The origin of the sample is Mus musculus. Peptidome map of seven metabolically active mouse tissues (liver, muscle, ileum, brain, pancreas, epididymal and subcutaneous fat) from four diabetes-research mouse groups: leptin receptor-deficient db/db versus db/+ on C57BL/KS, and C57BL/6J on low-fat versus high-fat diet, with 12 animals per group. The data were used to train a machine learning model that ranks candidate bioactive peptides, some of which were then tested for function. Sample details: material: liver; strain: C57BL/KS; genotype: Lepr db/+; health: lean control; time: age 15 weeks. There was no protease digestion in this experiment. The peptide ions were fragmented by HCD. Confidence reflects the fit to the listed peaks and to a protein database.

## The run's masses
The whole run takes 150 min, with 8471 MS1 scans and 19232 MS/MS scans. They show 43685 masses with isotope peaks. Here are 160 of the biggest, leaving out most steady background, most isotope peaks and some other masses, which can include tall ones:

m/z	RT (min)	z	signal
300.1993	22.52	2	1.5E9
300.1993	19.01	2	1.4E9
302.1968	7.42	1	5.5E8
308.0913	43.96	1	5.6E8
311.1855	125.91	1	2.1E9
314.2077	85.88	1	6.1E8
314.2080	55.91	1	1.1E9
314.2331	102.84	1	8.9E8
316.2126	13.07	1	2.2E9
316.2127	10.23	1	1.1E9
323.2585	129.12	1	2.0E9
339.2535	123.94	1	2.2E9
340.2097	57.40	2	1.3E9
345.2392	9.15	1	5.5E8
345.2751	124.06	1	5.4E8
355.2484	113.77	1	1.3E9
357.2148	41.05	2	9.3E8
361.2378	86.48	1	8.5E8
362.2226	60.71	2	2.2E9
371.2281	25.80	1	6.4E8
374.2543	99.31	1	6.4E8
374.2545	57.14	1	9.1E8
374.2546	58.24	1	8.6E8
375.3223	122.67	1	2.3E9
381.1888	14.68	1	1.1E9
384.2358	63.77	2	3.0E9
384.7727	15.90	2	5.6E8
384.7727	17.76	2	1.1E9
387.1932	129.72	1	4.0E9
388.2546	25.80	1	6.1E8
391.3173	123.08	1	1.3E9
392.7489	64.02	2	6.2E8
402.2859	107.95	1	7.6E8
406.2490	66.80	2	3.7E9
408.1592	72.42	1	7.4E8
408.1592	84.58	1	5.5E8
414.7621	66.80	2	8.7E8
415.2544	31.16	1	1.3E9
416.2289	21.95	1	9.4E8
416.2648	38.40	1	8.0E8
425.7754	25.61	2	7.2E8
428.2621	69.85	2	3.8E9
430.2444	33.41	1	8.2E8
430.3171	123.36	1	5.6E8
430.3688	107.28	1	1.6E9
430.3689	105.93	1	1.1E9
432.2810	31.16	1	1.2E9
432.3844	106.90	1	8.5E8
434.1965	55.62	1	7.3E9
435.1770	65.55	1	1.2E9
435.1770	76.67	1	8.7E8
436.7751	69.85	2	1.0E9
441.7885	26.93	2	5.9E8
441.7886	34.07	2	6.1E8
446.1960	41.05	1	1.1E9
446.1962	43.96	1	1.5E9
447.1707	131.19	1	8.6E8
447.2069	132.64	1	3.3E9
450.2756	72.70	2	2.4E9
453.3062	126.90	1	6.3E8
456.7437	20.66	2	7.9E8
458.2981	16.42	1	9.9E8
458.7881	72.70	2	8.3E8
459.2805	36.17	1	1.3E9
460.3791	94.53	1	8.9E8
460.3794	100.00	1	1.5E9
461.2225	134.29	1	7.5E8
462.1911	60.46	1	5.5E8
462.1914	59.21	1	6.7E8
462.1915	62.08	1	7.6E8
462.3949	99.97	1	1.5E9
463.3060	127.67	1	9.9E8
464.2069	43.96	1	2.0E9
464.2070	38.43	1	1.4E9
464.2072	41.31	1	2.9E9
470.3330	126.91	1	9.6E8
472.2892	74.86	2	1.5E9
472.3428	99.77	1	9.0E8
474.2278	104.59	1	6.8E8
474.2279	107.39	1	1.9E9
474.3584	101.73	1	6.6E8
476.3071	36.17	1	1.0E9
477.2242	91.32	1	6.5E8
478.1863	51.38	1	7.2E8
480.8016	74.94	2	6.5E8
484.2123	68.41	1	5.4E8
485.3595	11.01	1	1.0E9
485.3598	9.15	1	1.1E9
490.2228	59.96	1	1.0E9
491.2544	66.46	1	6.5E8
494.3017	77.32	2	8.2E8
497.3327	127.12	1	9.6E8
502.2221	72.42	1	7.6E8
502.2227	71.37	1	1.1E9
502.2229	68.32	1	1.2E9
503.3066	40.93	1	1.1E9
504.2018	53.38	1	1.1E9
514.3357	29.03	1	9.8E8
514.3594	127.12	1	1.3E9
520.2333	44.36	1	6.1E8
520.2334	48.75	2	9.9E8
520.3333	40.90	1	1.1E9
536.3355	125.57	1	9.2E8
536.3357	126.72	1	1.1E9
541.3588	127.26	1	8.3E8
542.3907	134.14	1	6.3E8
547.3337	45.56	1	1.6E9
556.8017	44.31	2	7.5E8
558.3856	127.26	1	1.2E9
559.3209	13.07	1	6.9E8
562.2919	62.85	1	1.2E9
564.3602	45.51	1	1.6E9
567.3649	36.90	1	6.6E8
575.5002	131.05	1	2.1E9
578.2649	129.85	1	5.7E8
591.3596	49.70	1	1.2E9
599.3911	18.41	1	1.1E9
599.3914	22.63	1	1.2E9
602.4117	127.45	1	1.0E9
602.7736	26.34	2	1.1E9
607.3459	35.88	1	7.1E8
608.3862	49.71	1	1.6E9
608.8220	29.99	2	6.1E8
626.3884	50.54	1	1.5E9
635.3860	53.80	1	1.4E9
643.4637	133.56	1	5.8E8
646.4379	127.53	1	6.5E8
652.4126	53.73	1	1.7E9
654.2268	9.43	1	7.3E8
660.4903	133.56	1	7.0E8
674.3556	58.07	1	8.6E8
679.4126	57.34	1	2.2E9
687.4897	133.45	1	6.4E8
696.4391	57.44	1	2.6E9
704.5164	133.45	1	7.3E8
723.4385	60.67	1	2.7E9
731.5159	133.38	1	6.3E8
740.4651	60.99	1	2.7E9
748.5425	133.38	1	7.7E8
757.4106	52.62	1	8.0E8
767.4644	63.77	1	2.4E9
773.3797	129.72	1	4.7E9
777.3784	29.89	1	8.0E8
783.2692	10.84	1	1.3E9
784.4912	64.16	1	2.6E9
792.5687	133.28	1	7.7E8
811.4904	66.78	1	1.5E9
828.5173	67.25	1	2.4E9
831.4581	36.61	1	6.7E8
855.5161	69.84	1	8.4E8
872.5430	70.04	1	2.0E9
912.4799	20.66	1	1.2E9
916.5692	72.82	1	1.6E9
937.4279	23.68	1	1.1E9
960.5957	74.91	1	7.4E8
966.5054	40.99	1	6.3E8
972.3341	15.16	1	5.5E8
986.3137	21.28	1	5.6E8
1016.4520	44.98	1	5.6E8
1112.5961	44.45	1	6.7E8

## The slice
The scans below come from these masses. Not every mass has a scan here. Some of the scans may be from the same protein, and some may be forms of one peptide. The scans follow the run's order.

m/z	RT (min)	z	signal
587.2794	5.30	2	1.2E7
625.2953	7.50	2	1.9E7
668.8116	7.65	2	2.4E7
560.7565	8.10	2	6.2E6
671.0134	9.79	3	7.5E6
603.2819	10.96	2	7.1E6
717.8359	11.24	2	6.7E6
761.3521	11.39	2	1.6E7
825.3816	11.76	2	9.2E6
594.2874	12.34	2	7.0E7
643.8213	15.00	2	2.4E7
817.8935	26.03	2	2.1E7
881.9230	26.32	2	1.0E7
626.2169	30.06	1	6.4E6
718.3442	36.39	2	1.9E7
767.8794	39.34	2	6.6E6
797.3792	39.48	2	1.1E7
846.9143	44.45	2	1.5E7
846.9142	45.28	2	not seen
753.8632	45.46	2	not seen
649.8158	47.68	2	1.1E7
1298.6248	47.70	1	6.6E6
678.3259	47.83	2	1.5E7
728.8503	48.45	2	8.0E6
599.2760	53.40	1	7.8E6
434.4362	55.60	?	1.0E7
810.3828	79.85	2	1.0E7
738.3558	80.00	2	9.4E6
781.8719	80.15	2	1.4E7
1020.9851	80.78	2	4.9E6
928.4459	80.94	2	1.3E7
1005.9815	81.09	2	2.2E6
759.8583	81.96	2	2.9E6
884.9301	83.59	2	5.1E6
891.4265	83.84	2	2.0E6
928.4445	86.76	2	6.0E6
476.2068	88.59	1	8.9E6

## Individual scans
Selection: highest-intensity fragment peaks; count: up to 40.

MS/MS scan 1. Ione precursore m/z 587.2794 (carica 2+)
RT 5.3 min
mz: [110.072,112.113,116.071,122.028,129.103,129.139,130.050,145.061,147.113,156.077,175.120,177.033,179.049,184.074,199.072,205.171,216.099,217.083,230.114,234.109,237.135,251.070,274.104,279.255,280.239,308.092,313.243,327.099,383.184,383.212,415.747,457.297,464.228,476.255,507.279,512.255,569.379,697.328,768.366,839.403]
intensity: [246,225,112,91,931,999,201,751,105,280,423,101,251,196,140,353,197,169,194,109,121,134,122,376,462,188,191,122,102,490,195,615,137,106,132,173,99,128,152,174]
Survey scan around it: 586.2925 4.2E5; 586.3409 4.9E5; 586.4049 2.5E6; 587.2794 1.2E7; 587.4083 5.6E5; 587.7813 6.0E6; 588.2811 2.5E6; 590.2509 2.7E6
Putative IDs:
- VHTGSSGAAATQS (probable)
Source protein: Fructose-bisphosphate aldolase B (Aldob, Q91Y97)
Ions assigned: 110.072 = immonium H | 216.099 = y2-H2O | 839.403 = b10 | 217.083 = y2-NH3 | 768.366 = b9 | 464.228 = b5-H2O | 697.328 = b8 | 237.135 = b2 | 234.109 = y2

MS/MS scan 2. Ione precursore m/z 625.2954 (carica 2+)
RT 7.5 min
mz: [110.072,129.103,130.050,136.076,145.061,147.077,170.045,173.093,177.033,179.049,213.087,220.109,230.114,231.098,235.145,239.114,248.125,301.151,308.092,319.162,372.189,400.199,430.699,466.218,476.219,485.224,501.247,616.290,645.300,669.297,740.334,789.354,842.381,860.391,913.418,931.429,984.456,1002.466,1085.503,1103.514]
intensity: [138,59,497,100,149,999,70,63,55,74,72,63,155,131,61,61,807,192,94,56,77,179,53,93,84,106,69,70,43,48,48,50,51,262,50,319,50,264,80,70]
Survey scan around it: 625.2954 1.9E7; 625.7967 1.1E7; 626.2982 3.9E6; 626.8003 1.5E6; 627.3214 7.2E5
Putative IDs:
- YVHTGSSGAAATQ (secure)
Source protein: Fructose-bisphosphate aldolase B (Aldob, Q91Y97)
Ions assigned: 147.077 = y1 | 248.125 = y2 | 130.050 = y1-NH3 | 931.429 = b10 | 1002.466 = b11 | 860.391 = b9 | 301.151 = y3-H2O | 400.199 = b3 | 230.114 = y2-H2O | 145.061 = internal-GS | 110.072 = immonium H | 231.098 = y2-NH3 | 485.224 = y11-H2O²⁺ | 136.076 = immonium Y | 466.218 = b10²⁺ | 1085.503 = b12-H2O | 372.189 = y4-H2O | 1103.514 = b12 | 616.290 = prec-H2O²⁺ | 501.247 = b4 | 173.093 = internal-AT | 239.114 = internal-HT | 235.145 = a2 | 319.162 = y3 | 430.699 = b9²⁺ | 842.381 = b9-H2O | 913.418 = b10-H2O | 789.354 = b8 | 984.456 = b11-H2O | 645.300 = b6

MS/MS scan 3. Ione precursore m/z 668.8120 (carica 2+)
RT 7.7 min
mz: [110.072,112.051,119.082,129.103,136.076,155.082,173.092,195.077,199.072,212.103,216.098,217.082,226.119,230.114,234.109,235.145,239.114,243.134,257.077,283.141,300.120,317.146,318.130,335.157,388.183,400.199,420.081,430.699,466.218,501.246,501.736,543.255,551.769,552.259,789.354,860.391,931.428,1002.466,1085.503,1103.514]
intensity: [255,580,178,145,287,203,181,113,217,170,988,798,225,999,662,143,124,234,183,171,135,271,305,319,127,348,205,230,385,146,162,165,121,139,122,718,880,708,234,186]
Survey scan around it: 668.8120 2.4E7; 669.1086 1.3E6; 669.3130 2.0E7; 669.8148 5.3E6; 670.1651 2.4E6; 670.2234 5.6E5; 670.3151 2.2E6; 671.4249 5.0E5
Relative to scan 2, the neutral mass is about 87.03 Da heavier. Shared peaks include scan 2's b4, b8, b9, b9²⁺, b10, b10²⁺, b11 and b12. Shifted by that mass: that scan's y1 to 234.109 (y2 here), y2 to 335.157 (y3 here).
Putative IDs:
- YVHTGSSGAAATQS (secure)
Source protein: Fructose-bisphosphate aldolase B (Aldob, Q91Y97)
Ions assigned: 230.114 = internal-TQ | 216.098 = y2-H2O | 931.428 = b10 | 217.082 = y2-NH3 | 860.391 = b9 | 1002.466 = b11 | 234.109 = y2 | 466.218 = b10²⁺ | 400.199 = b3 | 335.157 = y3 | 318.130 = y3-NH3 | 136.076 = immonium Y | 317.146 = y3-H2O | 110.072 = immonium H | 1085.503 = b12-H2O | 430.699 = b9²⁺ | 155.082 = internal-AT-H2O | 1103.514 = b12 | 173.092 = internal-AT | 212.103 = internal-TQ-H2O | 543.255 = b12-H2O²⁺ | 501.736 = b11²⁺ | 501.246 = b4 | 235.145 = a2 | 552.259 = b12²⁺ | 388.183 = y4-H2O | 239.114 = internal-HT | 789.354 = b8

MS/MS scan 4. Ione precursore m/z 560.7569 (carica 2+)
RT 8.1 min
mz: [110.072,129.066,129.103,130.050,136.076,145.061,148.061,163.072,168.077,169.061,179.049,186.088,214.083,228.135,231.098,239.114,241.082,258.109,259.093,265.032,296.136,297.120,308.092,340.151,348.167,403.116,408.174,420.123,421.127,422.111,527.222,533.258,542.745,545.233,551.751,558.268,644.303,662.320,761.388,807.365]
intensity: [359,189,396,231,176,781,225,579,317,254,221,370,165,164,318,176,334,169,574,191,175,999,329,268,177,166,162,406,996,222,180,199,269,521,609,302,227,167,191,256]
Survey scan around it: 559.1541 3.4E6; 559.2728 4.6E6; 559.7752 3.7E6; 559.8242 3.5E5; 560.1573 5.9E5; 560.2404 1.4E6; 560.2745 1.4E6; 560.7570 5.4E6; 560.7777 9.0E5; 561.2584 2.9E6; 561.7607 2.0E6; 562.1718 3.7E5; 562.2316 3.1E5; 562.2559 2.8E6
Putative IDs:
- QGQYVHTGSSG (secure)
Source protein: Fructose-bisphosphate aldolase B (Aldob, Q91Y97)
Ions assigned: 297.120 = b3-NH3 | 145.061 = y2-H2O | 551.751 = prec-H2O²⁺ | 163.072 = y2 | 545.233 = y6 | 186.088 = b2 | 110.072 = immonium H | 168.077 = b2-H2O | 558.268 = b5-H2O | 807.365 = y8 | 169.061 = b2-NH3 | 644.303 = y7 | 527.222 = y6-H2O | 348.167 = b6-H2O²⁺ | 136.076 = immonium Y | 239.114 = internal-HT | 296.136 = b3-H2O | 408.174 = y5

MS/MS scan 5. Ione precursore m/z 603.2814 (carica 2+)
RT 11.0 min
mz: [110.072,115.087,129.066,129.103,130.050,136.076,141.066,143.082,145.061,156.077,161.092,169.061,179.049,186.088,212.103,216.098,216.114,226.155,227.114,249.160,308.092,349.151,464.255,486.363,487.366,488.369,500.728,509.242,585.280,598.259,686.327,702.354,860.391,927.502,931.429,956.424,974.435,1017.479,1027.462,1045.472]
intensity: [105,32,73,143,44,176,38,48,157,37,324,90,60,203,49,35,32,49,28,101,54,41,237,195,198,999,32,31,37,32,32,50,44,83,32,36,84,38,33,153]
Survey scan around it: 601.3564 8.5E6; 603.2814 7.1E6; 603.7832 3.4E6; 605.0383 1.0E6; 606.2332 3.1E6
Putative IDs:
- GQYVHTGSSGAAA (secure)
Source protein: Fructose-bisphosphate aldolase B (Aldob, Q91Y97)
Ions assigned: 161.092 = y2 | 186.088 = b2 | 136.076 = immonium Y | 1045.472 = b11 | 110.072 = immonium H | 169.061 = b2-NH3 | 974.435 = b10 | 143.082 = y2-H2O | 349.151 = b3 | 1017.479 = a11 | 585.280 = b5 | 956.424 = b10-H2O | 216.098 = internal-SGA | 1027.462 = b11-H2O | 686.327 = b6

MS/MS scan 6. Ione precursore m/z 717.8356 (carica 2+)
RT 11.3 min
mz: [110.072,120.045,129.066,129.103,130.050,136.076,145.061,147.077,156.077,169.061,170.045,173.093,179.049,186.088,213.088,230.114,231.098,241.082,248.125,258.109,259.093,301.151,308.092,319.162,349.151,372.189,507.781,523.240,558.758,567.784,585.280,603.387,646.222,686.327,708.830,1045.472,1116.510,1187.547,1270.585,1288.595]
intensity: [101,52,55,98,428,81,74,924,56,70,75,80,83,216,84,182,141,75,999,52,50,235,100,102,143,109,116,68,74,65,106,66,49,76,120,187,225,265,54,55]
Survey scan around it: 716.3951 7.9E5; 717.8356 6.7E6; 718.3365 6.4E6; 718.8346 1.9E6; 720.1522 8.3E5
Relative to scan 2, the neutral mass is about 185.08 Da heavier. The peaks in common include scan 2's y1, y2 and y3. Moved by the same mass, divided by the ion's charge: that scan's b3 to 585.280 (b5 here), b4 to 686.327 (b6 here), b9 to 1045.472 (b11 here), b9²⁺ to 523.240 (b11²⁺ here), b10 to 1116.510 (b12 here).
Putative IDs:
- GQYVHTGSSGAAATQ (secure)
Source protein: Fructose-bisphosphate aldolase B (Aldob, Q91Y97)
Ions assigned: 248.125 = y2 | 147.077 = y1 | 130.050 = y1-NH3 | 1187.547 = b13 | 301.151 = y3-H2O | 1116.510 = b12 | 186.088 = b2 | 1045.472 = b11 | 230.114 = y2-H2O | 349.151 = b3 | 231.098 = y2-NH3 | 708.830 = prec-H2O²⁺ | 372.189 = y4-H2O | 585.280 = b5 | 319.162 = y3 | 110.072 = immonium H | 136.076 = immonium Y | 173.093 = internal-AT | 686.327 = b6 | 558.758 = b12²⁺ | 145.061 = internal-GS | 169.061 = b2-NH3 | 523.240 = b11²⁺ | 129.066 = y1-H2O | 1288.595 = b14 | 1270.585 = b14-H2O

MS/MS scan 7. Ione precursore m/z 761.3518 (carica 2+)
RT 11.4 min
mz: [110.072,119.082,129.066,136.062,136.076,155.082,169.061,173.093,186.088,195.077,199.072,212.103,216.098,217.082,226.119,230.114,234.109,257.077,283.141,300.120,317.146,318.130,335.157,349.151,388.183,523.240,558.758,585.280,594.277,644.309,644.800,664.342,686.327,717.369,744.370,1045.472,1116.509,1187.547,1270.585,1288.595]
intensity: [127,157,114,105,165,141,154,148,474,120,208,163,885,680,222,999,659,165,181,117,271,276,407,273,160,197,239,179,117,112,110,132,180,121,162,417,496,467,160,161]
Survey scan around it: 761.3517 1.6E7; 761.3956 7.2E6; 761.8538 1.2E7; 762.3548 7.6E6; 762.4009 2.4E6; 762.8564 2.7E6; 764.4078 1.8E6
Compared with scan 6, this peptide measures about 87.03 Da heavier. Recurring here: scan 6's b5, b6, b11, b11²⁺, b12, b12²⁺, b13 and b14. Moved by the same mass: scan 6's y1 to 234.109 (y2 here), y2 to 335.157 (y3 here).
Putative IDs:
- GQYVHTGSSGAAATQS (secure)
Source protein: Fructose-bisphosphate aldolase B (Aldob, Q91Y97)
Ions assigned: 230.114 = internal-TQ | 216.098 = y2-H2O | 217.082 = y2-NH3 | 234.109 = y2 | 1116.509 = b12 | 186.088 = b2 | 1187.547 = b13 | 1045.472 = b11 | 335.157 = y3 | 318.130 = y3-NH3 | 349.151 = b3 | 317.146 = y3-H2O | 558.758 = b12²⁺ | 523.240 = b11²⁺ | 686.327 = b6 | 585.280 = b5 | 136.076 = immonium Y | 212.103 = internal-TQ-H2O | 1288.595 = b14 | 388.183 = y4-H2O | 1270.585 = b14-H2O | 169.061 = b2-NH3 | 173.093 = internal-AT | 155.082 = internal-AT-H2O | 110.072 = immonium H | 594.277 = b13²⁺ | 129.066 = internal-GA | 644.800 = b14²⁺

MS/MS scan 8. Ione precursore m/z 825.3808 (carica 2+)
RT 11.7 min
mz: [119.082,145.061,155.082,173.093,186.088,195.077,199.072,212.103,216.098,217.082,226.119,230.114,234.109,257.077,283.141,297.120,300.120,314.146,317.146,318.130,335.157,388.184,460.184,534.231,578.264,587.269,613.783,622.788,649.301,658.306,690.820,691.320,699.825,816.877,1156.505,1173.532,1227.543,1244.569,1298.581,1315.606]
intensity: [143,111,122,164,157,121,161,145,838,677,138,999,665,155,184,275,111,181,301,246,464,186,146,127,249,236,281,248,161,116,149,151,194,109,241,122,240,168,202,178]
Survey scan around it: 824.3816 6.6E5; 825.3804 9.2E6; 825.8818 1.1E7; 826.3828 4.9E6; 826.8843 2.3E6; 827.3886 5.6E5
Relative to scan 7, this peptide measures about 128.06 Da heavier. The peaks in common include that scan's y2 and y3. Shifted by that mass, divided by the ion's charge: scan 7's b2 to 314.146 (b3 here), b11 to 1173.532 (b12 here), b11²⁺ to 587.269 (b12²⁺ here), b12 to 1244.569 (b13 here), b12²⁺ to 622.788 (b13²⁺ here).
Putative IDs:
- QGQYVHTGSSGAAATQS (probable)
Source protein: Fructose-bisphosphate aldolase B (Aldob, Q91Y97)
Ions assigned: 230.114 = internal-TQ | 216.098 = y2-H2O | 217.082 = y2-NH3 | 234.109 = y2 | 335.157 = y3 | 317.146 = y3-H2O | 613.783 = b13-H2O²⁺ | 297.120 = b3-NH3 | 578.264 = b12-H2O²⁺ | 622.788 = b13²⁺ | 318.130 = y3-NH3 | 1156.505 = b12-NH3 | 1227.543 = b13-NH3 | 587.269 = b12²⁺ | 1298.581 = b14-NH3 | 699.825 = b15-H2O²⁺ | 388.184 = y4-H2O | 314.146 = b3 | 1315.606 = b14 | 1244.569 = b13 | 173.093 = internal-AT | 649.301 = b14-H2O²⁺ | 186.088 = b2 | 460.184 = b4-NH3 | 212.103 = internal-TQ-H2O | 1173.532 = b12 | 155.082 = internal-AT-H2O | 658.306 = b14²⁺ | 145.061 = internal-GS

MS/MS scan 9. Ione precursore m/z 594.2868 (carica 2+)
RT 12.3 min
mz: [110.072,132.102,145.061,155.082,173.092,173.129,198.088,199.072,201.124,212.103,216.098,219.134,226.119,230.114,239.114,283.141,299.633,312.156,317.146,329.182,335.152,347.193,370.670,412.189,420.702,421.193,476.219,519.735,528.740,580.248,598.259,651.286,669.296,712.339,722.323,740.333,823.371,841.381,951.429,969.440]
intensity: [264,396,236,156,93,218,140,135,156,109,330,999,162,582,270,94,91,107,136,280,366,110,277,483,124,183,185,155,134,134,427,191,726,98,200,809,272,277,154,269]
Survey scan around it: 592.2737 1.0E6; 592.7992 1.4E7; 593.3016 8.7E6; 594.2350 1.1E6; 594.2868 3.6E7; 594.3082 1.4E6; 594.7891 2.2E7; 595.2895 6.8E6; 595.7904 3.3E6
Putative IDs:
- HTGSSGAAATQSL (secure)
Source protein: Fructose-bisphosphate aldolase B (Aldob, Q91Y97)
Ions assigned: 219.134 = y2 | 740.333 = b9 | 669.296 = b8 | 230.114 = internal-TQ | 412.189 = b10-H2O²⁺ | 598.259 = b7 | 132.102 = y1 | 335.152 = b8²⁺ | 216.098 = internal-QS | 329.182 = y3-H2O | 370.670 = b9²⁺ | 841.381 = b10 | 823.371 = b10-H2O | 239.114 = b2 | 969.440 = b11 | 110.072 = immonium H | 145.061 = internal-GS | 722.323 = b9-H2O | 651.286 = b8-H2O | 476.219 = b11-H2O²⁺ | 421.193 = b10²⁺ | 201.124 = y2-H2O | 155.082 = internal-AT-H2O | 519.735 = b12-H2O²⁺ | 951.429 = b11-H2O | 198.088 = internal-QS-H2O | 317.146 = internal-TQS | 580.248 = b7-H2O | 528.740 = b12²⁺ | 347.193 = y3 | 212.103 = internal-TQ-H2O | 712.339 = a9 | 173.092 = internal-AT | 299.633 = b7²⁺

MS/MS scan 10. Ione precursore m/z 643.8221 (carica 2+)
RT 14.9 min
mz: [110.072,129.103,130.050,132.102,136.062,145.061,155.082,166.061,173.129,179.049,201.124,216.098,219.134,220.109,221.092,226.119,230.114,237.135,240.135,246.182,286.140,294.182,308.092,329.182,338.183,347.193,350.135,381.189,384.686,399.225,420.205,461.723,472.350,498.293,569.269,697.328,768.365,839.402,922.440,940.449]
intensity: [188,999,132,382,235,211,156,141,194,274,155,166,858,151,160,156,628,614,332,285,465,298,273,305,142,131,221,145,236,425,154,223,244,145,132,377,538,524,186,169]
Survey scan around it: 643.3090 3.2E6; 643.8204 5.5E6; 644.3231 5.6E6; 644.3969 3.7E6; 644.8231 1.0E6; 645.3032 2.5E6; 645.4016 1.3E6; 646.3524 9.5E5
Compared with scan 9, the neutral mass is about 99.07 Da heavier. The peaks in common include that scan's y1, y2 and y3. Shifted by that mass, divided by the ion's charge: scan 9's b2 to 338.183 (b3 here), b7 to 697.328 (b8 here), b8 to 768.365 (b9 here), b8²⁺ to 384.686 (b9²⁺ here), b9 to 839.402 (b10 here).
Putative IDs:
- VHTGSSGAAATQSL (secure)
Source protein: Fructose-bisphosphate aldolase B (Aldob, Q91Y97)
Ions assigned: 219.134 = y2 | 230.114 = internal-TQ | 237.135 = b2 | 768.365 = b9 | 839.402 = b10 | 132.102 = y1 | 697.328 = b8 | 329.182 = y3-H2O | 384.686 = b9²⁺ | 461.723 = b11-H2O²⁺ | 145.061 = internal-GS | 110.072 = immonium H | 922.440 = b11-H2O | 940.449 = b11 | 216.098 = internal-QS | 201.124 = y2-H2O | 420.205 = b10²⁺ | 338.183 = b3 | 569.269 = b6 | 347.193 = y3

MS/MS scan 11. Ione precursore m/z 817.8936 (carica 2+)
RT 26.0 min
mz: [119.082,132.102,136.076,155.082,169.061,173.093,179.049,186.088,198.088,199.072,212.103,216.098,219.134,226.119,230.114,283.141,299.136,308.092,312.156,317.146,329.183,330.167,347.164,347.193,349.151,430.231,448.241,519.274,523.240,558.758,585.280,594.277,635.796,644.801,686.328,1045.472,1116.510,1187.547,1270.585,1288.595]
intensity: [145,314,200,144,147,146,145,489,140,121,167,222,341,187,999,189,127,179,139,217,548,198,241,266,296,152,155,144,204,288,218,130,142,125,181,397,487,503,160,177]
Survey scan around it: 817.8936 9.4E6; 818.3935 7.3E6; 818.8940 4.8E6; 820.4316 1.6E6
Relative to scan 7, this peptide measures about 113.08 Da heavier. Recurring here: that scan's b11, b11²⁺, b12, b12²⁺, b13, b13²⁺, b14 and b14²⁺. Moved by the same mass: that scan's y2 to 347.193 (y3 here), y3 to 448.241 (y4 here).
Putative IDs:
- GQYVHTGSSGAAATQSL (secure)
Source protein: Fructose-bisphosphate aldolase B (Aldob, Q91Y97)
Ions assigned: 230.114 = internal-TQ | 329.183 = y3-H2O | 1187.547 = b13 | 186.088 = b2 | 1116.510 = b12 | 1045.472 = b11 | 219.134 = y2 | 132.102 = y1 | 349.151 = b3 | 558.758 = b12²⁺ | 347.193 = y3 | 216.098 = internal-QS | 585.280 = b5 | 317.146 = internal-TQS | 523.240 = b11²⁺ | 136.076 = immonium Y | 330.167 = y3-NH3 | 686.328 = b6 | 1288.595 = b14 | 212.103 = internal-TQ-H2O | 1270.585 = b14-H2O | 448.241 = y4 | 430.231 = y4-H2O | 169.061 = b2-NH3 | 173.093 = internal-AT | 519.274 = y5 | 155.082 = internal-AT-H2O | 635.796 = b14-H2O²⁺ | 198.088 = internal-QS-H2O | 594.277 = b13²⁺ | 299.136 = internal-TQS-H2O | 644.801 = b14²⁺

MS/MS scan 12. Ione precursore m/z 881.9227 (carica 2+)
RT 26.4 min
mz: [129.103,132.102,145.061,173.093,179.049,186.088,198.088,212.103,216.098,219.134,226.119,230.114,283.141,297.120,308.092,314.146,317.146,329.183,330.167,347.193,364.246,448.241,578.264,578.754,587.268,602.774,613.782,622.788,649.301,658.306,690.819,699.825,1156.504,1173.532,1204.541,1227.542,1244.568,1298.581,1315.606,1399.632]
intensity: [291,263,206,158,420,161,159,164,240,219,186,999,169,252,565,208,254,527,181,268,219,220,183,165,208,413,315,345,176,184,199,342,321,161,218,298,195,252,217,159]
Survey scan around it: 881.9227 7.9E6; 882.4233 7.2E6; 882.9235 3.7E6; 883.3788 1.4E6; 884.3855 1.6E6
Against scan 8, the neutral mass is about 113.08 Da heavier. Shared peaks include scan 8's b2, b3, b12, b12²⁺, b13, b13²⁺, b14 and b14²⁺. Moved by the same mass: scan 8's y2 to 347.193 (y3 here), y3 to 448.241 (y4 here).
Putative IDs:
- QGQYVHTGSSGAAATQSL (probable)
Source protein: Fructose-bisphosphate aldolase B (Aldob, Q91Y97)
Ions assigned: 230.114 = internal-TQ | 329.183 = y3-H2O | 622.788 = b13²⁺ | 699.825 = b15-H2O²⁺ | 1156.504 = b12-NH3 | 613.782 = b13-H2O²⁺ | 1227.542 = b13-NH3 | 347.193 = y3 | 132.102 = y1 | 317.146 = internal-TQS | 1298.581 = b14-NH3 | 297.120 = b3-NH3 | 216.098 = internal-QS | 448.241 = y4 | 219.134 = y2 | 1315.606 = b14 | 587.268 = b12²⁺ | 314.146 = b3 | 145.061 = internal-GS | 1244.568 = b13 | 658.306 = b14²⁺ | 578.264 = b12-H2O²⁺ | 330.167 = y3-NH3 | 649.301 = b14-H2O²⁺ | 578.754 = b12-NH3²⁺ | 212.103 = internal-TQ-H2O | 186.088 = b2 | 1173.532 = b12 | 1399.632 = b15-NH3 | 198.088 = internal-QS-H2O | 173.093 = internal-AT

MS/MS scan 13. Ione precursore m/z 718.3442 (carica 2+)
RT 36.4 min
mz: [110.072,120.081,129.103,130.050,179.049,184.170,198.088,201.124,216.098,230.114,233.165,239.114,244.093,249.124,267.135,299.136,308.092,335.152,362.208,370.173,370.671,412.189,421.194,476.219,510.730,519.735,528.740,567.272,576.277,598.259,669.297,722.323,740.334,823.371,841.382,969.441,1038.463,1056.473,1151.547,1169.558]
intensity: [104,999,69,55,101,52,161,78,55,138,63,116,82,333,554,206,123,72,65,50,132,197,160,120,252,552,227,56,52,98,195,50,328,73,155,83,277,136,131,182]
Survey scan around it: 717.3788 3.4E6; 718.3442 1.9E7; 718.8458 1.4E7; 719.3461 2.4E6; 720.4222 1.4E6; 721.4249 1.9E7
Relative to scan 9, the neutral mass is about 248.11 Da heavier. Recurring here: scan 9's b8, b8²⁺, b9, b9²⁺, b10, b10²⁺, b11 and b12²⁺.
Putative IDs:
- HTGSSGAAATQSLFT (secure)
Source protein: Fructose-bisphosphate aldolase B (Aldob, Q91Y97)
Ions assigned: 120.081 = immonium F | 267.135 = y2 | 519.735 = b12-H2O²⁺ | 249.124 = y2-H2O | 740.334 = b9 | 1038.463 = b12-H2O | 528.740 = b12²⁺ | 412.189 = b10-H2O²⁺ | 669.297 = b8 | 1169.558 = b13 | 198.088 = internal-QS-H2O | 421.194 = b10²⁺ | 841.382 = b10 | 230.114 = internal-TQ | 1056.473 = b12 | 370.671 = b9²⁺ | 1151.547 = b13-H2O | 476.219 = b11-H2O²⁺ | 239.114 = b2 | 110.072 = immonium H | 598.259 = b7 | 969.441 = b11 | 201.124 = internal-SL | 823.371 = b10-H2O | 335.152 = b8²⁺ | 362.208 = y3-H2O | 216.098 = internal-QS | 576.277 = b13-H2O²⁺ | 722.323 = b9-H2O

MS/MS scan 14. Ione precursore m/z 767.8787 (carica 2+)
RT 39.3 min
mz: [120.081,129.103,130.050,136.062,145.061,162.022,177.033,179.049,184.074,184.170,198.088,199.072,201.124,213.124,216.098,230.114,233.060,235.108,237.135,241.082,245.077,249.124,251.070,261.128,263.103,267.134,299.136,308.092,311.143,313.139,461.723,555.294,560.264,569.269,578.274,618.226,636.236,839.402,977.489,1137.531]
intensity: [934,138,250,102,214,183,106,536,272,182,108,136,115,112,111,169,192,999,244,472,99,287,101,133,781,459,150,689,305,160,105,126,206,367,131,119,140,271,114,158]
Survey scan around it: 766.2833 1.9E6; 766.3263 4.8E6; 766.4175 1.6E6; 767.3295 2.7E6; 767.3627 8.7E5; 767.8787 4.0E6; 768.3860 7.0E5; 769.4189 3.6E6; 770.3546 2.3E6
Compared with scan 13, the neutral mass is about 99.07 Da heavier. The peaks in common include scan 13's y2. Shifted by that mass, divided by the ion's charge: that scan's b9 to 839.402 (b10 here), b12²⁺ to 578.274 (b13²⁺ here).
Putative IDs:
- VHTGSSGAAATQSLFT (probable)
Source protein: Fructose-bisphosphate aldolase B (Aldob, Q91Y97)
Ions assigned: 120.081 = immonium F | 267.134 = y2 | 569.269 = b6 | 249.124 = y2-H2O | 839.402 = b10 | 237.135 = b2 | 1137.531 = b13-H2O | 578.274 = b13²⁺ | 216.098 = internal-SGA | 198.088 = internal-SGA-H2O | 461.723 = b11-H2O²⁺

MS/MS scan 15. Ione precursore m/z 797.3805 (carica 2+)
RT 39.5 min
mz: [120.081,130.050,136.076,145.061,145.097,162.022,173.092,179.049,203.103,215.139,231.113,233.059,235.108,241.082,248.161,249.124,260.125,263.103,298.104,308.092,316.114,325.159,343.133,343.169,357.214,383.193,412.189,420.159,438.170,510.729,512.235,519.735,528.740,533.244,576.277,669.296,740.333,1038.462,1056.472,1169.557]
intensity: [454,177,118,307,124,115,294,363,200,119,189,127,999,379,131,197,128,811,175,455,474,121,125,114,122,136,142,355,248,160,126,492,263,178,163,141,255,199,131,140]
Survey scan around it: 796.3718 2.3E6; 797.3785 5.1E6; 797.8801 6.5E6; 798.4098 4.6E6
Against scan 13, the neutral mass is about 158.07 Da heavier. The peaks in common include that scan's b8, b9, b12, b12²⁺ and b13.
Putative IDs:
- HTGSSGAAATQSLFTAS (probable)
Source protein: Fructose-bisphosphate aldolase B (Aldob, Q91Y97)
Ions assigned: 519.735 = b12-H2O²⁺ | 120.081 = immonium F | 528.740 = b12²⁺ | 740.333 = b9 | 1038.462 = b12-H2O | 576.277 = b13-H2O²⁺ | 412.189 = b10-H2O²⁺ | 669.296 = b8 | 1169.557 = b13 | 1056.472 = b12 | 260.125 = y3-H2O

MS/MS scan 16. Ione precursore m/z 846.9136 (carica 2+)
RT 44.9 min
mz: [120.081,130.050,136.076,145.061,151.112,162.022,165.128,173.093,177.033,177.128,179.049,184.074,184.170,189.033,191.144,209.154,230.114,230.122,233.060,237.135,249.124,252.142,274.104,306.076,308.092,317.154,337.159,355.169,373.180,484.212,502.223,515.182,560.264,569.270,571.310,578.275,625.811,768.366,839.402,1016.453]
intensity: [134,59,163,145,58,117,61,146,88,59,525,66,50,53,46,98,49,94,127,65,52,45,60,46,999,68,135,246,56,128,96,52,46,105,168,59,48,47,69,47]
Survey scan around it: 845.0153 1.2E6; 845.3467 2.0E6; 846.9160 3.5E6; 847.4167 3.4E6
Compared with scan 15, this peptide measures about 99.07 Da heavier. Shifted by that mass, divided by the ion's charge: scan 15's b8 to 768.366 (b9 here), b9 to 839.402 (b10 here), b12²⁺ to 578.275 (b13²⁺ here).
Putative IDs:
- VHTGSSGAAATQSLFTAS (probable)
Source protein: Fructose-bisphosphate aldolase B (Aldob, Q91Y97)
Ions assigned: 120.081 = immonium F | 569.270 = b6 | 839.402 = b10 | 237.135 = b2 | 578.275 = b13²⁺ | 625.811 = b14-H2O²⁺ | 768.366 = b9

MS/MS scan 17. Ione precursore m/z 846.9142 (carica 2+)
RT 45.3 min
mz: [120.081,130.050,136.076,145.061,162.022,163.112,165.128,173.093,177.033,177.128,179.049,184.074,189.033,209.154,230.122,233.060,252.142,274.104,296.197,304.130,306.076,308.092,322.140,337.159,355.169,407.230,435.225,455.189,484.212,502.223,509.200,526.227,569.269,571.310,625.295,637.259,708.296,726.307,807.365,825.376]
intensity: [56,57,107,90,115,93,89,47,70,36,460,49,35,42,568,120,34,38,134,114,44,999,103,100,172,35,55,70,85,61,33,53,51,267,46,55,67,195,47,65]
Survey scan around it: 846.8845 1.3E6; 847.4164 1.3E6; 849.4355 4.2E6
Putative IDs:
- VHTGSSGAAATQSLFTAS (uncertain)
Source protein: Fructose-bisphosphate aldolase B (Aldob, Q91Y97), if the peptide is right
Ions assigned: 120.081 = immonium F | 569.269 = b6

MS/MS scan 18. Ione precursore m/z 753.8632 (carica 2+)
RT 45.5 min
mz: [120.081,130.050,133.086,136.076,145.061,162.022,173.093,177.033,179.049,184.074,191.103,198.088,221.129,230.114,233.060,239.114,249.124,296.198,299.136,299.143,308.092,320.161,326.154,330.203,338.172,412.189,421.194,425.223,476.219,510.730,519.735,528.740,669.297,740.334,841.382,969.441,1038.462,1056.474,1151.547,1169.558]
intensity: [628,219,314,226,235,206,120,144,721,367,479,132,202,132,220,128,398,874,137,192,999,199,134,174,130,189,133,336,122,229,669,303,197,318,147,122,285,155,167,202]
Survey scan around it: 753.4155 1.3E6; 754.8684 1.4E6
Compared with scan 13, this peptide measures about 71.04 Da heavier. The peaks in common include that scan's b8, b9, b10, b10²⁺, b11, b12, b12²⁺ and b13. Shifted by that mass: scan 13's y2 to 338.172 (y3 here).
Putative IDs:
- HTGSSGAAATQSLFTA (secure)
Source protein: Fructose-bisphosphate aldolase B (Aldob, Q91Y97)
Ions assigned: 519.735 = b12-H2O²⁺ | 120.081 = immonium F | 191.103 = y2 | 249.124 = internal-FT | 740.334 = b9 | 528.740 = b12²⁺ | 1038.462 = b12-H2O | 145.061 = internal-GS | 221.129 = internal-FT-CO | 1169.558 = b13 | 320.161 = y3-H2O | 669.297 = b8 | 412.189 = b10-H2O²⁺ | 1151.547 = b13-H2O | 1056.474 = b12 | 841.382 = b10 | 421.194 = b10²⁺ | 230.114 = internal-TQ | 338.172 = y3 | 239.114 = b2 | 476.219 = b11-H2O²⁺ | 969.441 = b11 | 173.093 = y2-H2O

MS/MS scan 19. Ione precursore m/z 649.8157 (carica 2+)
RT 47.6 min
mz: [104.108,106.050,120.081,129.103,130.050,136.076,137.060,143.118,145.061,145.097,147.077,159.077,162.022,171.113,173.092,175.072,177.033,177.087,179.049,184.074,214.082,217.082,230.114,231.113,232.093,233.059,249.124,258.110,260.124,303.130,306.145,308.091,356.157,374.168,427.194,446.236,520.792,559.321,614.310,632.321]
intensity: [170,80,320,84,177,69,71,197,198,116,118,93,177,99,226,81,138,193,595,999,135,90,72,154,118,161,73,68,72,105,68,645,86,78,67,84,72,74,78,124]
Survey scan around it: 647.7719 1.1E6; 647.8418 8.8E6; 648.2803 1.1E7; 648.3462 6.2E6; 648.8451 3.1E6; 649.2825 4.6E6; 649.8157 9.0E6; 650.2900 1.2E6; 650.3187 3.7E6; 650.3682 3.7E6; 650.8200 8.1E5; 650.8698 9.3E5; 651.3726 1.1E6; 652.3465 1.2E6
Putative IDs:
- SSGAAATQSLFTAS (probable)
Source protein: Fructose-bisphosphate aldolase B (Aldob, Q91Y97)
Ions assigned: 120.081 = immonium F | 177.087 = y2 | 214.082 = b3-H2O | 147.077 = a2 | 232.093 = b3 | 303.130 = b4 | 159.077 = y2-H2O | 356.157 = b5-H2O | 175.072 = b2 | 106.050 = y1 | 374.168 = b5 | 260.124 = y3-H2O | 427.194 = b6-H2O

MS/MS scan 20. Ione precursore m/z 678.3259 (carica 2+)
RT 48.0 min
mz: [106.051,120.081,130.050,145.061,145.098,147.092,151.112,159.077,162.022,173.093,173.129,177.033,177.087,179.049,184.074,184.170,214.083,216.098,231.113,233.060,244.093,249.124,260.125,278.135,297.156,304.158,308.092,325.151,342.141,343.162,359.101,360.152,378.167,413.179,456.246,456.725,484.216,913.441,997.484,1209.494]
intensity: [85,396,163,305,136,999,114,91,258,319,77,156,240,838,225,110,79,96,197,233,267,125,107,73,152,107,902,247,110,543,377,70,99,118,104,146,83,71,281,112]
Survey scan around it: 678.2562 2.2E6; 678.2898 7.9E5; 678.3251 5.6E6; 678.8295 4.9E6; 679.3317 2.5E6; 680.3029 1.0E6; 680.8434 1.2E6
Relative to scan 19, this peptide measures about 57.02 Da heavier. Shared peaks include that scan's y1 and y2. Moved by the same mass: scan 19's b4 to 360.152 (b5 here).
Putative IDs:
- GSSGAAATQSLFTAS (probable)
Source protein: Fructose-bisphosphate aldolase B (Aldob, Q91Y97)
Ions assigned: 120.081 = immonium F | 145.061 = b2 | 177.087 = y2 | 413.179 = b6-H2O | 342.141 = b5-H2O | 260.125 = y3-H2O | 159.077 = y2-H2O | 106.051 = y1 | 484.216 = b7-H2O | 214.083 = b3-H2O | 278.135 = y3 | 913.441 = b11-H2O | 360.152 = b5

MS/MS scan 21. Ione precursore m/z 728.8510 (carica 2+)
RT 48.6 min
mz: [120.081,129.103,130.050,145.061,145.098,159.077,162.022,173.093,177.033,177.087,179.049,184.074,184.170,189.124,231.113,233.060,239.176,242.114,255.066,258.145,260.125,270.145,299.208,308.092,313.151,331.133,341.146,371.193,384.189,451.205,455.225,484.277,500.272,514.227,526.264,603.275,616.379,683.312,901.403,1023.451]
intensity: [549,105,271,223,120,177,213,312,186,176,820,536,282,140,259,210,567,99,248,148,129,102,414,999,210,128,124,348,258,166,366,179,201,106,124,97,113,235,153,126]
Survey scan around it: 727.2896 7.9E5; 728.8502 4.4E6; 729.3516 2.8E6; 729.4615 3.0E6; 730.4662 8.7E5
Putative IDs:
- TGSSGAAATQSLFTAS (uncertain)
Source protein: Fructose-bisphosphate aldolase B (Aldob, Q91Y97), if the peptide is right
Ions assigned: 120.081 = immonium F | 159.077 = b2 | 177.087 = y2 | 901.403 = b11-H2O | 260.125 = y3-H2O | 514.227 = b7-H2O | 603.275 = b8

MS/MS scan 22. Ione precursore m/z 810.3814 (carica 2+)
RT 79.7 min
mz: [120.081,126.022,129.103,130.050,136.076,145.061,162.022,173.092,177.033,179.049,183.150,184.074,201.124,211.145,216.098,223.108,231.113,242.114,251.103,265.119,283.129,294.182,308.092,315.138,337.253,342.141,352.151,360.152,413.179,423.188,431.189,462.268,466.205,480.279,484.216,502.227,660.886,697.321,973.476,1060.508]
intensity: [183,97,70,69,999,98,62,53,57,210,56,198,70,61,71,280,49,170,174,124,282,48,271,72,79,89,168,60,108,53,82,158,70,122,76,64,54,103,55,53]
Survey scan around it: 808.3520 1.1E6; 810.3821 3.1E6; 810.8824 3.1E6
Putative IDs:
- GSSGAAATQSLFTASYT (probable)
Source protein: Fructose-bisphosphate aldolase B (Aldob, Q91Y97)
Ions assigned: 136.076 = immonium Y | 283.129 = y2 | 223.108 = internal-SY-CO | 120.081 = immonium F | 251.103 = internal-SY | 352.151 = y3-H2O | 265.119 = y2-H2O | 413.179 = b6-H2O | 145.061 = b2 | 342.141 = b5-H2O | 431.189 = b6 | 484.216 = b7-H2O | 216.098 = internal-QS | 201.124 = internal-SL | 502.227 = b7 | 360.152 = b5 | 1060.508 = b12-H2O | 423.188 = y4-H2O | 173.092 = internal-AT

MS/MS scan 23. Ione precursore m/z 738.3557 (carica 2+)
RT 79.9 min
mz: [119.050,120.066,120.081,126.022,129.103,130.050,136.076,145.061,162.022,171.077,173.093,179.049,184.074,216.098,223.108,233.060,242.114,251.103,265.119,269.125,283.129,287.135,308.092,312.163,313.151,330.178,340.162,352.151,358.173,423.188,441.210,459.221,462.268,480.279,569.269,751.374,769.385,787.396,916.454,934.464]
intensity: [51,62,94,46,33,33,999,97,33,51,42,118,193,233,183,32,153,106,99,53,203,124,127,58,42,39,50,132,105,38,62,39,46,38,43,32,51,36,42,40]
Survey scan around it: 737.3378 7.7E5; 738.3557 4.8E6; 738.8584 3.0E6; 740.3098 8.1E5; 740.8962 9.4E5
Compared with scan 22, this peptide measures about 144.05 Da lighter. Recurring here: scan 22's y2. Moved by the same mass: that scan's b5 to 216.098 (b3 here), b6 to 287.135 (b4 here), b7 to 358.173 (b5 here).
Putative IDs:
- SGAAATQSLFTASYT (secure)
Source protein: Fructose-bisphosphate aldolase B (Aldob, Q91Y97)
Ions assigned: 136.076 = immonium Y | 216.098 = b3 | 283.129 = y2 | 223.108 = internal-SY-CO | 352.151 = y3-H2O | 287.135 = b4 | 251.103 = internal-SY | 358.173 = b5 | 265.119 = y2-H2O | 145.061 = b2 | 120.081 = immonium F | 120.066 = y1 | 441.210 = b6-H2O | 269.125 = b4-H2O | 769.385 = b9-H2O | 340.162 = b5-H2O | 569.269 = b7-H2O | 916.454 = b10-H2O | 173.093 = internal-AT | 934.464 = b10 | 459.221 = b6 | 330.178 = a5 | 423.188 = y4-H2O | 787.396 = b9

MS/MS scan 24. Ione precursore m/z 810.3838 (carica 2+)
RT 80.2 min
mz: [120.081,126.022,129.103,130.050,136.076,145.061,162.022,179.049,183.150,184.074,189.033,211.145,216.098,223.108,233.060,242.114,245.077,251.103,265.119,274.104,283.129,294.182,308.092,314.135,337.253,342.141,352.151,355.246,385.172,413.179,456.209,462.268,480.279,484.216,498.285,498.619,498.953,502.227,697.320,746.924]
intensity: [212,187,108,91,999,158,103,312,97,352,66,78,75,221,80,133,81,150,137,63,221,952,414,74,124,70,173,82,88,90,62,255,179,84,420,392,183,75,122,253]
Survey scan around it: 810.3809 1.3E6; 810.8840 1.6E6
Same precursor as scan 22 and at about the same time. Recurring here: scan 22's b2, b7 and y2.
Putative IDs:
- GSSGAAATQSLFTASYT (uncertain)
Source protein: Fructose-bisphosphate aldolase B (Aldob, Q91Y97), if the peptide is right
Ions assigned: 136.076 = immonium Y | 283.129 = y2 | 120.081 = immonium F | 352.151 = y3-H2O | 145.061 = b2 | 265.119 = y2-H2O | 413.179 = b6-H2O | 484.216 = b7-H2O | 216.098 = internal-SGA | 502.227 = b7 | 342.141 = b5-H2O

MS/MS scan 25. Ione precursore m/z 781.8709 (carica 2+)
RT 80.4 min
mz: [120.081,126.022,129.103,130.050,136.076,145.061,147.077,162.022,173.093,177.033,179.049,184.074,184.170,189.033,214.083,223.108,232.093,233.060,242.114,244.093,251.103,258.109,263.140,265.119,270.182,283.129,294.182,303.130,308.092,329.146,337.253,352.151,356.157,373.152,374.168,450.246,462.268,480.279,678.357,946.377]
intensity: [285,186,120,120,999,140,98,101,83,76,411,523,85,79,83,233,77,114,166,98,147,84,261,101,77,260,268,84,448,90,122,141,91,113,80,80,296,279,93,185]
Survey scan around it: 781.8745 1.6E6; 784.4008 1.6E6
Relative to scan 22, the neutral mass is about 57.02 Da lighter. Recurring here: scan 22's y2. Moved by the same mass: that scan's b5 to 303.130 (b4 here), b6 to 374.168 (b5 here).
Putative IDs:
- SSGAAATQSLFTASYT (probable)
Source protein: Fructose-bisphosphate aldolase B (Aldob, Q91Y97)
Ions assigned: 136.076 = immonium Y | 120.081 = immonium F | 283.129 = y2 | 352.151 = y3-H2O | 265.119 = y2-H2O | 147.077 = a2 | 356.157 = b5-H2O | 303.130 = b4 | 214.083 = b3-H2O | 374.168 = b5 | 232.093 = b3

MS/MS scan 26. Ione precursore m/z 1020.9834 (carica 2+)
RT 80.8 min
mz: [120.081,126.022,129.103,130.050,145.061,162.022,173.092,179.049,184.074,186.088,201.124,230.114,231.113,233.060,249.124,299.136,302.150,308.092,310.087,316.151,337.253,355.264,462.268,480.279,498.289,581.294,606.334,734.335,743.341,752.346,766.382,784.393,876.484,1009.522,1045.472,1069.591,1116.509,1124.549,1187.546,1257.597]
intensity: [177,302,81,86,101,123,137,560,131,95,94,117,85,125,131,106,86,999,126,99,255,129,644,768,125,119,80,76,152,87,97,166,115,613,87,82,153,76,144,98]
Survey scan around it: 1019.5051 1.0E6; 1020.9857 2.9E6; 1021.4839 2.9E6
Compared with scan 16, the neutral mass is about 348.14 Da heavier. Moved by the same mass, divided by the ion's charge: scan 16's b9 to 1116.509 (b12 here), b10 to 1187.546 (b13 here), b13²⁺ to 752.346 (b16²⁺ here).
Putative IDs:
- GQYVHTGSSGAAATQSLFTAS (probable)
Source protein: Fructose-bisphosphate aldolase B (Aldob, Q91Y97)
Ions assigned: 120.081 = immonium F | 1116.509 = b12 | 1187.546 = b13 | 186.088 = b2 | 752.346 = b16²⁺ | 1045.472 = b11

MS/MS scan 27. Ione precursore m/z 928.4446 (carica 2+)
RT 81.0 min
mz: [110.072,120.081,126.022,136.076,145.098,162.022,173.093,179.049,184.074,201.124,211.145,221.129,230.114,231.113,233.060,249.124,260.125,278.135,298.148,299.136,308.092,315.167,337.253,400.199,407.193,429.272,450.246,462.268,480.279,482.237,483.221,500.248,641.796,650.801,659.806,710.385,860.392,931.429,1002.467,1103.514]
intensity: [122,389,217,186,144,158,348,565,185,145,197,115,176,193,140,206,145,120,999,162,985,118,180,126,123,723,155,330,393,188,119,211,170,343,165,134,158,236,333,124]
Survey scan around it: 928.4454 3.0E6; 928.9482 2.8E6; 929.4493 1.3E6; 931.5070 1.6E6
Against scan 16, this peptide measures about 163.06 Da heavier. Moved by the same mass, divided by the ion's charge: scan 16's b2 to 400.199 (b3 here), b9 to 931.429 (b10 here), b10 to 1002.467 (b11 here), b13²⁺ to 659.806 (b14²⁺ here).
Putative IDs:
- YVHTGSSGAAATQSLFTAS (probable)
Source protein: Fructose-bisphosphate aldolase B (Aldob, Q91Y97)
Ions assigned: 120.081 = immonium F | 650.801 = b14-H2O²⁺ | 1002.467 = b11 | 931.429 = b10 | 136.076 = immonium Y | 659.806 = b14²⁺ | 860.392 = b9 | 260.125 = y3-H2O | 400.199 = b3 | 1103.514 = b12 | 407.193 = y4-H2O | 110.072 = immonium H | 278.135 = y3 | 315.167 = internal-AAAT

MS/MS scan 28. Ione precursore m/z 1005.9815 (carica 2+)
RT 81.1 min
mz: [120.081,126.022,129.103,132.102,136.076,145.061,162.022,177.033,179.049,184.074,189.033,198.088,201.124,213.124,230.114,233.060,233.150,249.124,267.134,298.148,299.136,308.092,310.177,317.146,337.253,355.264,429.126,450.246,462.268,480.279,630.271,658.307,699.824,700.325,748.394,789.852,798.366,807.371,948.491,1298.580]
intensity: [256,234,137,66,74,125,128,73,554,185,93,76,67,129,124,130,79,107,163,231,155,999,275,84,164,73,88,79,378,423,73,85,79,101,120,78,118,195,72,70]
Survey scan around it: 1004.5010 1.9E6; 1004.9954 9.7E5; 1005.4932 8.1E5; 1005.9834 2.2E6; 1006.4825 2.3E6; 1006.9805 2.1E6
Putative IDs:
- QGQYVHTGSSGAAATQSLFT (uncertain)
Source protein: Fructose-bisphosphate aldolase B (Aldob, Q91Y97), if the peptide is right
Ions assigned: 120.081 = immonium F | 807.371 = b17-H2O²⁺ | 267.134 = y2 | 249.124 = y2-H2O | 700.325 = b15-NH3²⁺ | 658.307 = b14²⁺ | 699.824 = b15-H2O²⁺ | 136.076 = immonium Y | 948.491 = y10-H2O | 1298.580 = b14-NH3

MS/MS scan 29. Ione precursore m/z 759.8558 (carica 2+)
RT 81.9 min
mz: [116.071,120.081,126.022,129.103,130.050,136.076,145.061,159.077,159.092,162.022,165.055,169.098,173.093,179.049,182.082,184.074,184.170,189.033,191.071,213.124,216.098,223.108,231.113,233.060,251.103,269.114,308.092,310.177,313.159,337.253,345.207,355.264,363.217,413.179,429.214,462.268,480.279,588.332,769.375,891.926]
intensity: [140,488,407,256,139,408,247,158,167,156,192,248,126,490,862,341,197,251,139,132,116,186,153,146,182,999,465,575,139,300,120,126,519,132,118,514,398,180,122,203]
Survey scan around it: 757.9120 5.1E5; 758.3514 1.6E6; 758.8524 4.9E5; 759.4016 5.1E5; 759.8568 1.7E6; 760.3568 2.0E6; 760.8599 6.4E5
Putative IDs:
- GSSGAAATQSLFTASY (uncertain)
Source protein: Fructose-bisphosphate aldolase B (Aldob, Q91Y97), if the peptide is right
Ions assigned: 269.114 = y2 | 182.082 = y1 | 120.081 = immonium F | 136.076 = immonium Y | 145.061 = b2 | 251.103 = y2-H2O | 413.179 = b6-H2O | 216.098 = internal-SGA

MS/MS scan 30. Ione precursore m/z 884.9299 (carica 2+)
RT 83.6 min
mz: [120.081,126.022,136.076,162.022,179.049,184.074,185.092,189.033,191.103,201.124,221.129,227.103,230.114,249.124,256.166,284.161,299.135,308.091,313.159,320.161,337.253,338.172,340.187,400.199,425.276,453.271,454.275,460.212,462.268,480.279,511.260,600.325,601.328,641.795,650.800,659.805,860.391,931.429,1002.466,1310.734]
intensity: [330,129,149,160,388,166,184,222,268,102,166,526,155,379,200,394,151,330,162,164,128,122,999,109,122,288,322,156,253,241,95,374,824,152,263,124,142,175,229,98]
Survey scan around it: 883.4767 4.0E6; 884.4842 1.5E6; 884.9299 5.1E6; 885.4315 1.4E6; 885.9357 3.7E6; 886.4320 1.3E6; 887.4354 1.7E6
Relative to scan 27, this peptide measures about 87.03 Da lighter. Shared peaks include scan 27's b3, b9, b10, b11 and b14²⁺. Shifted by that mass: that scan's y3 to 191.103 (y2 here).
Putative IDs:
- YVHTGSSGAAATQSLFTA (probable)
Source protein: Fructose-bisphosphate aldolase B (Aldob, Q91Y97)
Ions assigned: 120.081 = immonium F | 191.103 = y2 | 650.800 = b14-H2O²⁺ | 1002.466 = b11 | 931.429 = b10 | 320.161 = y3-H2O | 136.076 = immonium Y | 860.391 = b9 | 659.805 = b14²⁺ | 338.172 = y3 | 400.199 = b3

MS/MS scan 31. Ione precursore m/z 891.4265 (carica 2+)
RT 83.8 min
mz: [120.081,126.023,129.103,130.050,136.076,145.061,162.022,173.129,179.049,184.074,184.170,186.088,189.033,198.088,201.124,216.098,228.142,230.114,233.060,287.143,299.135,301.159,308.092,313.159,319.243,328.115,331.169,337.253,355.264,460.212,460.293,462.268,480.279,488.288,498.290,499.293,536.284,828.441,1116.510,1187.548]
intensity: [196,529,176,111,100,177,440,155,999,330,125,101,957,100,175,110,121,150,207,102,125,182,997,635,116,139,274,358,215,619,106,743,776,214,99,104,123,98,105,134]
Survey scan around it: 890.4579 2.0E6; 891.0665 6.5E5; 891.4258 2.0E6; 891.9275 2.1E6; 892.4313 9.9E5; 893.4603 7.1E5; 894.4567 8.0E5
Compared with scan 11, the neutral mass is about 147.07 Da heavier. The peaks in common include that scan's b2, b12 and b13.
Putative IDs:
- GQYVHTGSSGAAATQSLF (uncertain)
Source protein: Fructose-bisphosphate aldolase B (Aldob, Q91Y97), if the peptide is right
Ions assigned: 120.081 = immonium F | 1187.548 = b13 | 1116.510 = b12 | 186.088 = b2 | 136.076 = immonium Y

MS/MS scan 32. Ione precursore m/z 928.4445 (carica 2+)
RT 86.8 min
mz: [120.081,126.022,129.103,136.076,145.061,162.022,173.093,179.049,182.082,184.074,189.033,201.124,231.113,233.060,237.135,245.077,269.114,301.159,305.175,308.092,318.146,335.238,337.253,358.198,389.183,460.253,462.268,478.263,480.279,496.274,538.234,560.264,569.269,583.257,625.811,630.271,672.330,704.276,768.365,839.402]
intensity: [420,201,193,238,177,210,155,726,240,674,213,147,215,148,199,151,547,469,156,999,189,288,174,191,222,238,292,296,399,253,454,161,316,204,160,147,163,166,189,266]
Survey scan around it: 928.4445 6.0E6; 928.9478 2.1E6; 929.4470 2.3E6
Relative to scan 16, the neutral mass is about 163.06 Da heavier. Recurring here: scan 16's b2, b6, b9 and b10.
Putative IDs:
- VHTGSSGAAATQSLFTASY (probable)
Source protein: Fructose-bisphosphate aldolase B (Aldob, Q91Y97)
Ions assigned: 269.114 = y2 | 120.081 = immonium F | 569.269 = b6 | 839.402 = b10 | 182.082 = y1 | 136.076 = immonium Y | 237.135 = b2 | 768.365 = b9 | 625.811 = b14-H2O²⁺

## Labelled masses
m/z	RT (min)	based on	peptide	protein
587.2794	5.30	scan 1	VHTGSSGAAATQS	Aldob
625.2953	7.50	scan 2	YVHTGSSGAAATQ	Aldob
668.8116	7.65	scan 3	YVHTGSSGAAATQS	Aldob
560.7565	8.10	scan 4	QGQYVHTGSSG	Aldob
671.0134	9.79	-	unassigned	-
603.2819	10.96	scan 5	GQYVHTGSSGAAA	Aldob
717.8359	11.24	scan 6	GQYVHTGSSGAAATQ	Aldob
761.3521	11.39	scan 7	GQYVHTGSSGAAATQS	Aldob
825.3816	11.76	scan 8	QGQYVHTGSSGAAATQS	Aldob
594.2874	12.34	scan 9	HTGSSGAAATQSL	Aldob
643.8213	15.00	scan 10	VHTGSSGAAATQSL	Aldob
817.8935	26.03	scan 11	GQYVHTGSSGAAATQSL	Aldob
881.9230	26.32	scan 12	QGQYVHTGSSGAAATQSL	Aldob
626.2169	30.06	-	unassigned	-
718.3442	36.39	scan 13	HTGSSGAAATQSLFT	Aldob
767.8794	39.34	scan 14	VHTGSSGAAATQSLFT	Aldob
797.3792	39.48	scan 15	HTGSSGAAATQSLFTAS	Aldob
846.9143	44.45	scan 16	VHTGSSGAAATQSLFTAS	Aldob
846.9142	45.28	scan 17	VHTGSSGAAATQSLFTAS (uncertain)	Aldob, if the peptide is right
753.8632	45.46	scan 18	HTGSSGAAATQSLFTA	Aldob
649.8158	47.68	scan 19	SSGAAATQSLFTAS	Aldob
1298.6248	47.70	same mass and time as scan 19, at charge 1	SSGAAATQSLFTAS	Aldob
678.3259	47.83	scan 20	GSSGAAATQSLFTAS	Aldob
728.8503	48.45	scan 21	TGSSGAAATQSLFTAS (uncertain)	Aldob, if the peptide is right
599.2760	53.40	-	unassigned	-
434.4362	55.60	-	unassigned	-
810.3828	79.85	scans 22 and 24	GSSGAAATQSLFTASYT	Aldob
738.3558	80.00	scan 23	SGAAATQSLFTASYT	Aldob
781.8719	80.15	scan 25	SSGAAATQSLFTASYT	Aldob
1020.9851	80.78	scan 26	GQYVHTGSSGAAATQSLFTAS	Aldob
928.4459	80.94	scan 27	YVHTGSSGAAATQSLFTAS	Aldob
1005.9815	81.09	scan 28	QGQYVHTGSSGAAATQSLFT (uncertain)	Aldob, if the peptide is right
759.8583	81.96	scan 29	GSSGAAATQSLFTASY (uncertain)	Aldob, if the peptide is right
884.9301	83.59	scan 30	YVHTGSSGAAATQSLFTA	Aldob
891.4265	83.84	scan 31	GQYVHTGSSGAAATQSLF (uncertain)	Aldob, if the peptide is right
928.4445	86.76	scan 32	VHTGSSGAAATQSLFTASY	Aldob
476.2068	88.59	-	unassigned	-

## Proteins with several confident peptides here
- Scans 1, 2, 3, 4, 5, 6, 7, 8, 9, 10, 11, 12, 13, 14, 15, 16, 18, 19, 20, 22, 23, 25, 26, 27, 30 and 32: 26 peptides of Fructose-bisphosphate aldolase B (Aldob, Q91Y97). These scans cover residues 340-363 of its 364 residues. Scans 17, 21, 24, 28, 29 and 31 may belong here too.